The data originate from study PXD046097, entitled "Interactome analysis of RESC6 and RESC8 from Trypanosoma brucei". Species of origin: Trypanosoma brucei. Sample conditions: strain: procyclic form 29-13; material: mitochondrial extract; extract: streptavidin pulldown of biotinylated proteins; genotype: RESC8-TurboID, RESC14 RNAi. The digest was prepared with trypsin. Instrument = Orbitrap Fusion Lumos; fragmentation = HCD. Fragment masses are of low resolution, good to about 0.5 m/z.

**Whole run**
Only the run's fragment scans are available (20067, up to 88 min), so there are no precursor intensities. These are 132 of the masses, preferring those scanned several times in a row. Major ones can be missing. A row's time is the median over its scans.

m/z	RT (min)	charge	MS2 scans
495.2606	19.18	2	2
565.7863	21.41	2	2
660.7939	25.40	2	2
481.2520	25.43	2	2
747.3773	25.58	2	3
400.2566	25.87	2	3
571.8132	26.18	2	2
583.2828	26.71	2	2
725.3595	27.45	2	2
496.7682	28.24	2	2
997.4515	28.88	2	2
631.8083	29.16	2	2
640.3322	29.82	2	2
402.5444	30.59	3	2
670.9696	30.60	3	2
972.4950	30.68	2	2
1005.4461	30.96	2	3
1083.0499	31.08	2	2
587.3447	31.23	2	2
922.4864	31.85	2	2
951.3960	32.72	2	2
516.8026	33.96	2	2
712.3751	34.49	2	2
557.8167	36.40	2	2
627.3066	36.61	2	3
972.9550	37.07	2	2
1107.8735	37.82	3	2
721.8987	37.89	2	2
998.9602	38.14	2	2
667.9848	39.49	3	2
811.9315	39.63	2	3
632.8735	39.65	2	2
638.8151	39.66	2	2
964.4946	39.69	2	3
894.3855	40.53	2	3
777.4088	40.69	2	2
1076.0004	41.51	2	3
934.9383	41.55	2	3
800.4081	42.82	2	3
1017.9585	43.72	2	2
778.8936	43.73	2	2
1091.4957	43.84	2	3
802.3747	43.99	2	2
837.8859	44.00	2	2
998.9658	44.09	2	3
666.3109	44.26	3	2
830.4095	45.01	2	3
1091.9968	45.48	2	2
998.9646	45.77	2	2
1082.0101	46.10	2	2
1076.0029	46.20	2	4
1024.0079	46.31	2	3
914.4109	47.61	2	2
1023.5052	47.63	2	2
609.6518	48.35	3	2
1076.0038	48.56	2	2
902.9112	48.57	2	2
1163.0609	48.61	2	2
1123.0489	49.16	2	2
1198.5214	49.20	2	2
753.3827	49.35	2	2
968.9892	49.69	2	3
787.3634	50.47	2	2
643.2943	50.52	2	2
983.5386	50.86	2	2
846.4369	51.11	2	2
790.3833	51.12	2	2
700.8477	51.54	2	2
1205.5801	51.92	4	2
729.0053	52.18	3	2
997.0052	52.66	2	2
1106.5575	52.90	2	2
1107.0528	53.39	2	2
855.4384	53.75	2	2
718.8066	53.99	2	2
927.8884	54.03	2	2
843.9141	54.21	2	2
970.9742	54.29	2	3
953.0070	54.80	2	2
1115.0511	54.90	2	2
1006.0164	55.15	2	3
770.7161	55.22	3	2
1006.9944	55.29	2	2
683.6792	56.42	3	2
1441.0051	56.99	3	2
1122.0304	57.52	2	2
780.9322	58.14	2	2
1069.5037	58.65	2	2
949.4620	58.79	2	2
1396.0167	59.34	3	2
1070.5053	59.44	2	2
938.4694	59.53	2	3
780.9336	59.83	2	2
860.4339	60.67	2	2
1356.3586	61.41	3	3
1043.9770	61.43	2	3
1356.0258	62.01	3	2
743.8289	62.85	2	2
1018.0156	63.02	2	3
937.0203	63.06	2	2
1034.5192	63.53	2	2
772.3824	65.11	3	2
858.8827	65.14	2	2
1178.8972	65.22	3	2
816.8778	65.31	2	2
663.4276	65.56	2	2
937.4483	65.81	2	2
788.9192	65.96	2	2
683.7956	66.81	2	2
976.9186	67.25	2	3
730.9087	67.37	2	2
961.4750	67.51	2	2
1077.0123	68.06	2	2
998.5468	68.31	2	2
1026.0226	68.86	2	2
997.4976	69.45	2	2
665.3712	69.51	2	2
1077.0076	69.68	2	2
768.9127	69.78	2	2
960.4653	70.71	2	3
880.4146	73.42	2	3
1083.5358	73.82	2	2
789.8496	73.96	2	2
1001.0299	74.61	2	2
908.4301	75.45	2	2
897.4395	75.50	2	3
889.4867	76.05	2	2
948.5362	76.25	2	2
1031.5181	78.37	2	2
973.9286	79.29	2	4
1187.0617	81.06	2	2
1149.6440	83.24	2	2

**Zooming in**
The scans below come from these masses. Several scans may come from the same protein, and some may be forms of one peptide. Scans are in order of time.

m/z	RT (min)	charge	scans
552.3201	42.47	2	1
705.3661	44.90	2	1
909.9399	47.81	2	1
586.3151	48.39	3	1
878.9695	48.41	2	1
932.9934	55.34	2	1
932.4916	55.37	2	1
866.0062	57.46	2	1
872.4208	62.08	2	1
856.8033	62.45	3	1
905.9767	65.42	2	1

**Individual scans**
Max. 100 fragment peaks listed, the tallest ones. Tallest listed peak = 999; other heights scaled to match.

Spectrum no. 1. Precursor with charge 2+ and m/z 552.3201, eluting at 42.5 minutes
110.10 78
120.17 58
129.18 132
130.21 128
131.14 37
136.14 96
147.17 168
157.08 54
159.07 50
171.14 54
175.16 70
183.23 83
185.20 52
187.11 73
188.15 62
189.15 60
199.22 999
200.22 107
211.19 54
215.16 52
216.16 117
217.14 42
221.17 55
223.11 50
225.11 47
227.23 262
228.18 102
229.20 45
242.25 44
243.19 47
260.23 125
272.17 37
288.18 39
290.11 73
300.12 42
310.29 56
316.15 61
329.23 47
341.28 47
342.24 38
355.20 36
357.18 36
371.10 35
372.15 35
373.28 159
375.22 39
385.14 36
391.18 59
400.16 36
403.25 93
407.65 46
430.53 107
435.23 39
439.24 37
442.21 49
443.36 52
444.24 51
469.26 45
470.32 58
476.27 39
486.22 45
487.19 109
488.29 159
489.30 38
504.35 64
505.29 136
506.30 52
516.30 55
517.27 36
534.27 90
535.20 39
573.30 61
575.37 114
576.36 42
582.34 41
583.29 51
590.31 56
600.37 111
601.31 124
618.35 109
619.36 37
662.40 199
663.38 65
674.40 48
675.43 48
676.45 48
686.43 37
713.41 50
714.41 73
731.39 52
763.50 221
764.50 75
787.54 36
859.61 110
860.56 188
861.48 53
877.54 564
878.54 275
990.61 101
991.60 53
Peak identities: 129.18 y1-H2O; 147.17 y1; 199.22 a2; 227.23 b2; 242.25 y2-H2O; 243.19 y2-NH3; 260.23 y2; 341.28 b3; 373.28 y3; 442.21 b4; 470.32 y4-H2O; 488.29 y4; 489.30 y4 13C; 575.37 y5; 576.36 y5 13C; 662.40 y6; 663.38 y6 13C; 713.41 b7-H2O; 714.41 b7-NH3; 731.39 b7; 763.50 y7; 764.50 y7 13C; 860.56 y8-NH3; 861.48 y8-NH3 13C; 877.54 y8; 878.54 y8 13C; 990.61 y9; 991.60 y9 13C
Rank 1: LLNTSSDLIK, 0.99

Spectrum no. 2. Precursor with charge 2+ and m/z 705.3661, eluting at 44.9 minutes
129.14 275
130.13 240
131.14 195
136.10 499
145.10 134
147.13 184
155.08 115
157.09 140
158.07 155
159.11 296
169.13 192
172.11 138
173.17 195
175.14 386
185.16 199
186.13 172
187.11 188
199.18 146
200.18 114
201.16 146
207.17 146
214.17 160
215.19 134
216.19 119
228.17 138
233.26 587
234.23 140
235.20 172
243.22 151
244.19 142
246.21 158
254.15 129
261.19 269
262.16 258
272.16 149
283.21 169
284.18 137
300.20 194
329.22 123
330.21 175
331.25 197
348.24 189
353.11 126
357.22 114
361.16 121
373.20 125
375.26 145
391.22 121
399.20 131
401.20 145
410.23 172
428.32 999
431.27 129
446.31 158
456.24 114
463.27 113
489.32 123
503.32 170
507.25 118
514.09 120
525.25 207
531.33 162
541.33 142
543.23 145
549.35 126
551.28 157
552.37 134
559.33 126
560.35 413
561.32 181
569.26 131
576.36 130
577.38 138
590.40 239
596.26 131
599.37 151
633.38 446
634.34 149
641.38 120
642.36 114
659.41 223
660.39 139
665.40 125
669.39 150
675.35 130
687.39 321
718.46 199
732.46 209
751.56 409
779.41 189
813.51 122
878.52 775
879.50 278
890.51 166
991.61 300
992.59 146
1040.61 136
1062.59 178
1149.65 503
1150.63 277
Peak identities: 175.14 y1; 233.26 a2; 243.22 b2-H2O; 261.19 b2; 330.21 b3-H2O; 348.24 b3; 375.26 y3; 401.20 b4-H2O; 489.32 y4; 590.40 y5; 718.46 y6; 878.52 y7; 879.50 y7 13C; 991.61 y8; 992.59 y8 13C; 1062.59 y9; 1149.65 y10; 1150.63 y10 13C
Rank 1: FLSAIC[Carbamidomethyl]QTNISR, 0.99

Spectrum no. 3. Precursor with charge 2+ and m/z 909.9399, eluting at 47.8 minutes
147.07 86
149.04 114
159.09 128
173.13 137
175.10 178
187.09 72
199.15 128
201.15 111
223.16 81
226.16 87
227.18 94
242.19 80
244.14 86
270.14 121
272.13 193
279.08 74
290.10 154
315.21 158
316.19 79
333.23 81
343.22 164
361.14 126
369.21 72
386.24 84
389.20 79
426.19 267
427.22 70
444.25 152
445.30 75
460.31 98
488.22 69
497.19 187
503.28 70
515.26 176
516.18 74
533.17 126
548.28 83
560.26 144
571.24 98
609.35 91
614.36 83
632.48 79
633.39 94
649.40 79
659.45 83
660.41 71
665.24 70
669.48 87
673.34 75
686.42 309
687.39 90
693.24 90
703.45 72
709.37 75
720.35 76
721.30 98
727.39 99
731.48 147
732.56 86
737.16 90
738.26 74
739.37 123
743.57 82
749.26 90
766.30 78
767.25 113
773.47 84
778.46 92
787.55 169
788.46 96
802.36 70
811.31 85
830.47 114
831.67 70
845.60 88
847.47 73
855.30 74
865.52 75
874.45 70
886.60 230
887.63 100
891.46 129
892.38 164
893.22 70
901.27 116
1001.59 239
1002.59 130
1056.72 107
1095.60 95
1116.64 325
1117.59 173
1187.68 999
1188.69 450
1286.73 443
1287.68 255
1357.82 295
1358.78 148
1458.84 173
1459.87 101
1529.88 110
Peak identities: 175.10 y1; 272.13 b2-H2O; 290.10 b2; 333.23 a3; 343.22 b3-H2O; 361.14 b3; 389.20 y3; 444.25 b4-H2O; 460.31 y4; 515.26 b5-H2O; 516.18 b5-H2O 13C; 533.17 b5; 614.36 b6-H2O; 632.48 b6; 669.48 y6-NH3; 686.42 y6; 687.39 y6 13C; 703.45 b7; 787.55 y7; 788.46 y7 13C; 845.60 y16(2+); 886.60 y8; 887.63 y8 13C; 901.27 p-H2O(2+); 1001.59 y9; 1002.59 y9 13C; 1116.64 y10; 1117.59 y10 13C; 1187.68 y11; 1188.69 y11 13C; 1286.73 y12; 1287.68 y12 13C; 1357.82 y13; 1358.78 y13 13C; 1458.84 y14; 1459.87 y14 13C; 1529.88 y15
Rank 1: EC[Carbamidomethyl]ATAVADDVTPEALTR, 0.99

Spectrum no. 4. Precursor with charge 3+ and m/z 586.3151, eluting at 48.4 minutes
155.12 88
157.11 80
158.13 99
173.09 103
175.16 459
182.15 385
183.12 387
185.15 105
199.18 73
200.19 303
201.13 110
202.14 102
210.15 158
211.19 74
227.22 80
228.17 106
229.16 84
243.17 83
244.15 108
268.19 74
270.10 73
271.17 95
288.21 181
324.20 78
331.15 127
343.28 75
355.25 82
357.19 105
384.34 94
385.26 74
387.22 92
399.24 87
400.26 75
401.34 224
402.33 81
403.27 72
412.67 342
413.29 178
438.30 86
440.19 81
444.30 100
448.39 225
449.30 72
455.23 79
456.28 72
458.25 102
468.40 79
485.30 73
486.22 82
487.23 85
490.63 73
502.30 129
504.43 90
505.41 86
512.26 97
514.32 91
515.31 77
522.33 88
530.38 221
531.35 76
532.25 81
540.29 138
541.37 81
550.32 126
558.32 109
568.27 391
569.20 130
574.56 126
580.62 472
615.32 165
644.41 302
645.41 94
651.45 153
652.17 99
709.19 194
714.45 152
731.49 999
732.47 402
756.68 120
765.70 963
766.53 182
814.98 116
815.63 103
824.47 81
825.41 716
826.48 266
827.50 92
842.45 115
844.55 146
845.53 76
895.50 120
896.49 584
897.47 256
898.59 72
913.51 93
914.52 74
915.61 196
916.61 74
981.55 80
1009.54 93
Peak identities: 157.11 y1-H2O; 158.13 y1-NH3; 175.16 y1; 200.19 a2; 210.15 b2-H2O; 228.17 b2; 271.17 y2-NH3; 288.21 y2; 324.20 b3-NH3; 384.34 y3-NH3; 401.34 y3; 402.33 y3 13C; 438.30 b4-H2O; 458.25 y8(2+); 530.38 y4; 531.35 y4 13C; 580.62 p-H2O(3+); 644.41 y5; 645.41 y5 13C; 651.45 y11(2+); 709.19 y12(2+); 714.45 y6-NH3; 731.49 y6; 732.47 y6 13C; 765.70 y13(2+); 814.98 y14(2+); 824.47 b7-H2O; 842.45 b7; 844.55 y7; 845.53 y7 13C; 895.50 b8-H2O; 913.51 b8; 915.61 y8; 916.61 y8 13C
Rank 1: QVLDRDDAISNELLR, 0.99

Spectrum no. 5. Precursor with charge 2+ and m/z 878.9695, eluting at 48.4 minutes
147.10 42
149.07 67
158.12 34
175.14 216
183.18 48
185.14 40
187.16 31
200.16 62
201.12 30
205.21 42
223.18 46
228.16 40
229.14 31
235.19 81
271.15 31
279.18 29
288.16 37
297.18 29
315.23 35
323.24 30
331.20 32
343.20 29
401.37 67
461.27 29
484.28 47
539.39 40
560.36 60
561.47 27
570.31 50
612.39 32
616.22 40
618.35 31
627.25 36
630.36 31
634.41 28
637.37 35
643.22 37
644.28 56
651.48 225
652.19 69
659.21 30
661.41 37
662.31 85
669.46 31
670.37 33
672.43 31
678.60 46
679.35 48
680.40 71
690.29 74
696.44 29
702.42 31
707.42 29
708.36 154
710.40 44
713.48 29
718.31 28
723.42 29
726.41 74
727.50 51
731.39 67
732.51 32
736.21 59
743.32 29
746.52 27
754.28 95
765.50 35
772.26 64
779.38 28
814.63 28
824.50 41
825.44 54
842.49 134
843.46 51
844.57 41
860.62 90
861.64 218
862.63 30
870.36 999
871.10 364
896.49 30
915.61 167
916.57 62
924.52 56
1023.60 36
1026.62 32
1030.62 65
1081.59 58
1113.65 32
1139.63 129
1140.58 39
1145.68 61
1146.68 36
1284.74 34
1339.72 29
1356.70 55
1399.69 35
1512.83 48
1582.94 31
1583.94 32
Same neutral mass as scan 4, in a different charge state and at about the same time. Shared peaks include that scan's b2, b7, y1, y3, y6, y8, y11(2+) and y13(2+).
Peak identities: 158.12 y1-NH3; 175.14 y1; 200.16 a2; 228.16 b2; 323.24 b3-H2O; 401.37 y3; 612.39 b5; 651.48 y11(2+); 710.40 b6-NH3; 713.48 y6-H2O; 731.39 y6; 732.51 y6 13C; 765.50 y13(2+); 824.50 b7-H2O; 825.44 b7-NH3; 842.49 b7; 843.46 b7 13C; 870.36 p-H2O(2+); 896.49 b8-NH3; 915.61 y8; 916.57 y8 13C; 1026.62 b9; 1030.62 y9; 1113.65 b10; 1145.68 y10; 1146.68 y10 13C; 1284.74 y11-NH3; 1339.72 b12-NH3; 1356.70 b12; 1512.83 y13-NH3; 1582.94 b14; 1583.94 b14 13C
Rank 1: QVLDRDDAISNELLR, 0.99

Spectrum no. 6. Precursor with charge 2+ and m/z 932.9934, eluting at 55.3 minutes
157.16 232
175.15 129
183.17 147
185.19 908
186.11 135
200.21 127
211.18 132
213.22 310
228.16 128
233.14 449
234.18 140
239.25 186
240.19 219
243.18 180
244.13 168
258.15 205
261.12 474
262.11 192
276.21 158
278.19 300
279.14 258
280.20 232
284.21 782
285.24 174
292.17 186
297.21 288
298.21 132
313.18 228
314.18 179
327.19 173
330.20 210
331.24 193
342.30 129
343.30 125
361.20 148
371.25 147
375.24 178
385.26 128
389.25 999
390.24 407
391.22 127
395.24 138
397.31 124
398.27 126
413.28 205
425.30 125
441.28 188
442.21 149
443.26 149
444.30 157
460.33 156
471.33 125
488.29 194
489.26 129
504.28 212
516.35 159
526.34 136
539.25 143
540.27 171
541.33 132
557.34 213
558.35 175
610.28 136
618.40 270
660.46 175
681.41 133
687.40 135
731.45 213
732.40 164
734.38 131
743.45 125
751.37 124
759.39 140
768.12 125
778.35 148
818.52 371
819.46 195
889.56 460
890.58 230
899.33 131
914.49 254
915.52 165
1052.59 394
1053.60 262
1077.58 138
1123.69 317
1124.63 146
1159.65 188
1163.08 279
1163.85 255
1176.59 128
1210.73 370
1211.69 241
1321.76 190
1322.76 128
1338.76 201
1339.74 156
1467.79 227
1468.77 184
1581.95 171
Peak identities: 157.16 a2; 185.19 b2; 276.21 y2; 284.21 b3; 375.24 y3; 397.31 b4; 504.28 y4; 526.34 b5; 618.40 y5; 731.45 y6; 818.52 y7; 819.46 y7 13C; 889.56 y8; 890.58 y8 13C; 1052.59 y9; 1053.60 y9 13C; 1123.69 y10; 1124.63 y10 13C; 1210.73 y11; 1211.69 y11 13C; 1321.76 y12-NH3; 1322.76 y12-NH3 13C; 1338.76 y12; 1339.74 y12 13C; 1467.79 y13; 1468.77 y13 13C
Rank 1: ALVLEQSAYASLNEVEK as its M+1 isotope, 0.99

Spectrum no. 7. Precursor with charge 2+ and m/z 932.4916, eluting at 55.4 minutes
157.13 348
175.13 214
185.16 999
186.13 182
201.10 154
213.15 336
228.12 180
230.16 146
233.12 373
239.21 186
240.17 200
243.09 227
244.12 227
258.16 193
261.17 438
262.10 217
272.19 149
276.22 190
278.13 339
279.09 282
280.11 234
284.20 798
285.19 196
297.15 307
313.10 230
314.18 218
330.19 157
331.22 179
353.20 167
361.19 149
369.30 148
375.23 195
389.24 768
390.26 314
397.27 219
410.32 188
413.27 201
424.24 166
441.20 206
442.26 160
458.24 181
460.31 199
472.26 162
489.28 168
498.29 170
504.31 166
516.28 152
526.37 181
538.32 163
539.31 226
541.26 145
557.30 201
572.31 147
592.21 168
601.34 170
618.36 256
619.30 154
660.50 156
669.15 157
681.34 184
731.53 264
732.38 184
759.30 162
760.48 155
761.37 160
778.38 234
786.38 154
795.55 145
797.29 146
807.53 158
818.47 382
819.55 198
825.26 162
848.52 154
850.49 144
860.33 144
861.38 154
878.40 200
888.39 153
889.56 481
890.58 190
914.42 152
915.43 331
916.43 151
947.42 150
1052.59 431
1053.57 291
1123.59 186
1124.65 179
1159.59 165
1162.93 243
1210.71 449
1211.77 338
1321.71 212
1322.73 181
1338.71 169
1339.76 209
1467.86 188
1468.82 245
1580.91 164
Peak identities: 157.13 a2; 185.16 b2; 258.16 y2-H2O; 276.22 y2; 284.20 b3; 369.30 a4; 375.23 y3; 397.27 b4; 498.29 a5; 504.31 y4; 526.37 b5; 601.34 y5-NH3; 618.36 y5; 731.53 y6; 795.55 b8-NH3; 818.47 y7; 819.55 y7 13C; 889.56 y8; 890.58 y8 13C; 1052.59 y9; 1053.57 y9 13C; 1123.59 y10; 1210.71 y11; 1211.77 y11 13C; 1321.71 y12-NH3; 1322.73 y12-NH3 13C; 1338.71 y12; 1467.86 y13; 1580.91 y14
Rank 1: ALVLEQSAYASLNEVEK, 0.99

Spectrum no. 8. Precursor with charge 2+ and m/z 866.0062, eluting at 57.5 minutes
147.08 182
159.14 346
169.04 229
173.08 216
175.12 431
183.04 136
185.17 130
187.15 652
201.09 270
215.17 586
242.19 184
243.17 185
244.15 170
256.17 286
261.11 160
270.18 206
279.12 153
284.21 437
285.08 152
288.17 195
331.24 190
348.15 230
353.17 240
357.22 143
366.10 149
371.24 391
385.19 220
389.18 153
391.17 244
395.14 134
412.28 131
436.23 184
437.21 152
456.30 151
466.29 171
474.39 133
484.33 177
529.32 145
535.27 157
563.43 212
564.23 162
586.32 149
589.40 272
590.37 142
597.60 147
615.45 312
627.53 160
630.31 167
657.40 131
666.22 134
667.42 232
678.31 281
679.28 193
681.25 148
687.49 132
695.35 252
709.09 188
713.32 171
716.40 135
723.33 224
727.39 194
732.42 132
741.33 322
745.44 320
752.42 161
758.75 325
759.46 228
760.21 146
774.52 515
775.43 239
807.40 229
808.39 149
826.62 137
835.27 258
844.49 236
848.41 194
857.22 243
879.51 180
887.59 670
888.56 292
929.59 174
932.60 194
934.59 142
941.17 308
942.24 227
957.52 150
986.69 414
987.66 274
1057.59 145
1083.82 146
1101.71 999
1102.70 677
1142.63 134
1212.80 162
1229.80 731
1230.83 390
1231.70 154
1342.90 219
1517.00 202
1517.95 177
Peak identities: 175.12 y1; 187.15 a2; 215.17 b2; 284.21 b3-H2O; 288.17 y2; 371.24 b4-H2O; 389.18 b4; 474.39 a5; 484.33 b5-H2O; 529.32 y4; 586.32 y5; 615.45 y11(2+); 630.31 b6; 687.49 y6; 727.39 b7-H2O; 745.44 b7; 774.52 y7; 775.43 y7 13C; 844.49 b8; 857.22 p-H2O(2+); 887.59 y8; 888.56 y8 13C; 929.59 a9; 957.52 b9; 986.69 y9; 987.66 y9 13C; 1101.71 y10; 1102.70 y10 13C; 1229.80 y11; 1230.83 y11 13C; 1342.90 y12; 1517.00 y14; 1517.95 y14 13C
Rank 1: TLSSLKDVLSTGQILR, 0.99

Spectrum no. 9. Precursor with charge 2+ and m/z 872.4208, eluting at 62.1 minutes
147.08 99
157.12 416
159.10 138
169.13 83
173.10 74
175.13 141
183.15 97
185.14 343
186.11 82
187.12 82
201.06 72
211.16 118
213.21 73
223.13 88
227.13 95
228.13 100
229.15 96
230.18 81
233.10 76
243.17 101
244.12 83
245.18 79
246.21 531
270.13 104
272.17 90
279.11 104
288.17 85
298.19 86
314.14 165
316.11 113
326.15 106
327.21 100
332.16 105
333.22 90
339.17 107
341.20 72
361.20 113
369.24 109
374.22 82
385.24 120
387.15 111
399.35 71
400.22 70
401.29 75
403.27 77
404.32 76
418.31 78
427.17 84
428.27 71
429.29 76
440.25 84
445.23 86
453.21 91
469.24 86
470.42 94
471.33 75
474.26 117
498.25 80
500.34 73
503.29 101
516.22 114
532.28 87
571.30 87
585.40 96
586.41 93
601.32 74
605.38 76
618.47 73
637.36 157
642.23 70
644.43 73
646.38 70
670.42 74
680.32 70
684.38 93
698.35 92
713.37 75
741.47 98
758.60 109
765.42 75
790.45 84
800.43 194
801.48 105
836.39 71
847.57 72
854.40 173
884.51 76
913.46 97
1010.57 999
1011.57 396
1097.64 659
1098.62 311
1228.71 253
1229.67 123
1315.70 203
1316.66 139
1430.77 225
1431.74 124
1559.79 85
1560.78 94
Peak identities: 157.12 a2 or y1-H2O; 175.13 y1; 185.14 b2; 228.13 y2-H2O; 246.21 y2; 314.14 b3; 361.20 y3; 401.29 a4; 429.29 b4; 474.26 y4; 498.25 b5-H2O; 516.22 b5; 637.36 y5; 800.43 y6; 801.48 y6 13C; 913.46 y7; 1010.57 y8; 1011.57 y8 13C; 1097.64 y9; 1098.62 y9 13C; 1228.71 y10; 1229.67 y10 13C; 1315.70 y11; 1316.66 y11 13C; 1430.77 y12; 1431.74 y12 13C; 1559.79 y13; 1560.78 y13 13C
Rank 1: ALEDSMSPIYYLDAR, 0.99

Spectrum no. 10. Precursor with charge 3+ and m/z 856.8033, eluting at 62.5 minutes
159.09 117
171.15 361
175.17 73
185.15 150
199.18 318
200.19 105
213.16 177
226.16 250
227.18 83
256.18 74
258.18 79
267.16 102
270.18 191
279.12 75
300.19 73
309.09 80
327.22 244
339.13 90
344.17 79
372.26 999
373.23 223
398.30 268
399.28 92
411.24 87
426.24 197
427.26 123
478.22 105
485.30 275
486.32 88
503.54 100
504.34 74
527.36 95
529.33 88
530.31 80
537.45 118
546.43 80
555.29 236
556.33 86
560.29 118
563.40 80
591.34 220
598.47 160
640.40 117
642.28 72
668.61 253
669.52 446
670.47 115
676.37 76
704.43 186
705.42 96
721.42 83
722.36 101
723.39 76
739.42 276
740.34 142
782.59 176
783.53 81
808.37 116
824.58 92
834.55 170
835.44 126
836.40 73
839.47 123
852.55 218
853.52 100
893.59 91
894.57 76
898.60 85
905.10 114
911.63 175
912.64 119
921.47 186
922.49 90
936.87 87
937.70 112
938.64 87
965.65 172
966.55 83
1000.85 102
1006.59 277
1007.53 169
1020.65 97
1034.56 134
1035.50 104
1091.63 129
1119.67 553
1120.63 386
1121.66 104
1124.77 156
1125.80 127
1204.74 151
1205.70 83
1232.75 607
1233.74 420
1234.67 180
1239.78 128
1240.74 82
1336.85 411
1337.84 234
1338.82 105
Peak identities: 171.15 a2; 199.18 b2; 258.18 y2-NH3; 270.18 b3; 372.26 y3; 373.23 y3 13C; 398.30 b4; 399.28 b4 13C; 485.30 y4; 486.32 y4 13C; 529.33 b5; 598.47 y5; 669.52 y6; 670.47 y6 13C; 782.59 y7; 783.53 y7 13C; 834.55 b8; 839.47 y16(2+); 893.59 y8-H2O; 911.63 y8; 912.64 y8 13C; 936.87 y18(2+); 1006.59 b10; 1007.53 b10 13C; 1020.65 y20(2+); 1091.63 a11; 1119.67 b11; 1120.63 b11 13C; 1124.77 y11; 1125.80 y11 13C; 1232.75 b12; 1233.74 b12 13C; 1239.78 y12; 1240.74 y12 13C; 1336.85 y13; 1337.84 y13 13C
Rank 1: VVAQMPAHGDLIPDGGVEIALLPQK, 0.99

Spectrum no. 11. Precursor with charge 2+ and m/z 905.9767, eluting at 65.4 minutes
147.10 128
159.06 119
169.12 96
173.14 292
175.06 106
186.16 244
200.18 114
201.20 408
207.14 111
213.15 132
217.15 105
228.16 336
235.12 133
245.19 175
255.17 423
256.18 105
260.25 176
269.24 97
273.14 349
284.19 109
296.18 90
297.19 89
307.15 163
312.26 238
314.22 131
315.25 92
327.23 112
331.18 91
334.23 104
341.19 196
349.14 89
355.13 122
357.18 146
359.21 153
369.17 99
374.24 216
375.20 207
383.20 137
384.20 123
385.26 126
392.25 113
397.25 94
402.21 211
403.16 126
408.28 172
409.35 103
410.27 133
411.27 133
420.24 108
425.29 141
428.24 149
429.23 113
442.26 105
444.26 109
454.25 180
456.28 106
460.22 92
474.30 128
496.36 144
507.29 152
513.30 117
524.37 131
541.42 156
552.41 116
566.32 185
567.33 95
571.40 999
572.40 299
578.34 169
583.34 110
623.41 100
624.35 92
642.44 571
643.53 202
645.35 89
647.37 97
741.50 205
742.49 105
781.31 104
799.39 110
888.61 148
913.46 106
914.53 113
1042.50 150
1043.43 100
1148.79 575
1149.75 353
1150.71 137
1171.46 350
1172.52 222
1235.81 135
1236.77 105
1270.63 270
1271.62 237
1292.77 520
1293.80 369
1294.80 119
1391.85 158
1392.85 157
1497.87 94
Peak identities: 147.10 y1; 169.12 b2-NH3; 186.16 b2; 245.19 a3; 255.17 b3-H2O; 260.25 y2; 273.14 b3; 359.21 y3; 392.25 a4; 402.21 b4-H2O; 420.24 b4; 474.30 y4; 571.40 y5; 572.40 y5 13C; 642.44 y6; 643.53 y6 13C; 645.35 b7-H2O; 741.50 y7; 742.49 y7 13C; 1148.79 y10; 1149.75 y10 13C; 1235.81 y11; 1236.77 y11 13C; 1292.77 y12; 1293.80 y12 13C; 1391.85 y13; 1392.85 y13 13C
Rank 1: ANSFVGSPFYVAPDVLK, 0.99

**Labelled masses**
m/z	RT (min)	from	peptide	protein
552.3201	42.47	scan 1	LLNTSSDLIK	Uncharacterized protein (Q38A46)
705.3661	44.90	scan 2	FLSAIC[Carbamidomethyl]QTNISR	Uncharacterized protein (Q38A46)
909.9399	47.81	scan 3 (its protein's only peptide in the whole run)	EC[Carbamidomethyl]ATAVADDVTPEALTR	Tb05.45E22.280 (rests on one peptide)
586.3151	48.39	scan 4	QVLDRDDAISNELLR	Uncharacterized protein (Q38A46)
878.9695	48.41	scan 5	QVLDRDDAISNELLR	Uncharacterized protein (Q38A46)
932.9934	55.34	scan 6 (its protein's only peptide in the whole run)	ALVLEQSAYASLNEVEK as its M+1 isotope	1-alkyl-2-acetylglycerophosphocholine esterase (Q38DE4) (rests on one peptide)
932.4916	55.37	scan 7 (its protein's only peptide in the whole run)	ALVLEQSAYASLNEVEK	1-alkyl-2-acetylglycerophosphocholine esterase (Q38DE4) (rests on one peptide)
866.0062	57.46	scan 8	TLSSLKDVLSTGQILR	Uncharacterized protein (Q38A46)
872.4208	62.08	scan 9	ALEDSMSPIYYLDAR	Uncharacterized protein (Q38A46)
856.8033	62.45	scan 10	VVAQMPAHGDLIPDGGVEIALLPQK	Uncharacterized protein (Q38A46)
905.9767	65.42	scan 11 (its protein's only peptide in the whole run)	ANSFVGSPFYVAPDVLK	Tb03.48O8.470 (rests on one peptide)

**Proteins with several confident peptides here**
- Scans 1, 2, 4, 5, 8, 9 and 10: 6 peptides of Uncharacterized protein (Tb10.6k15.1120, Q38A46). These scans cover residues 33-44, 131-145, 147-171, 374-388 and 397-422 of its 957 residues.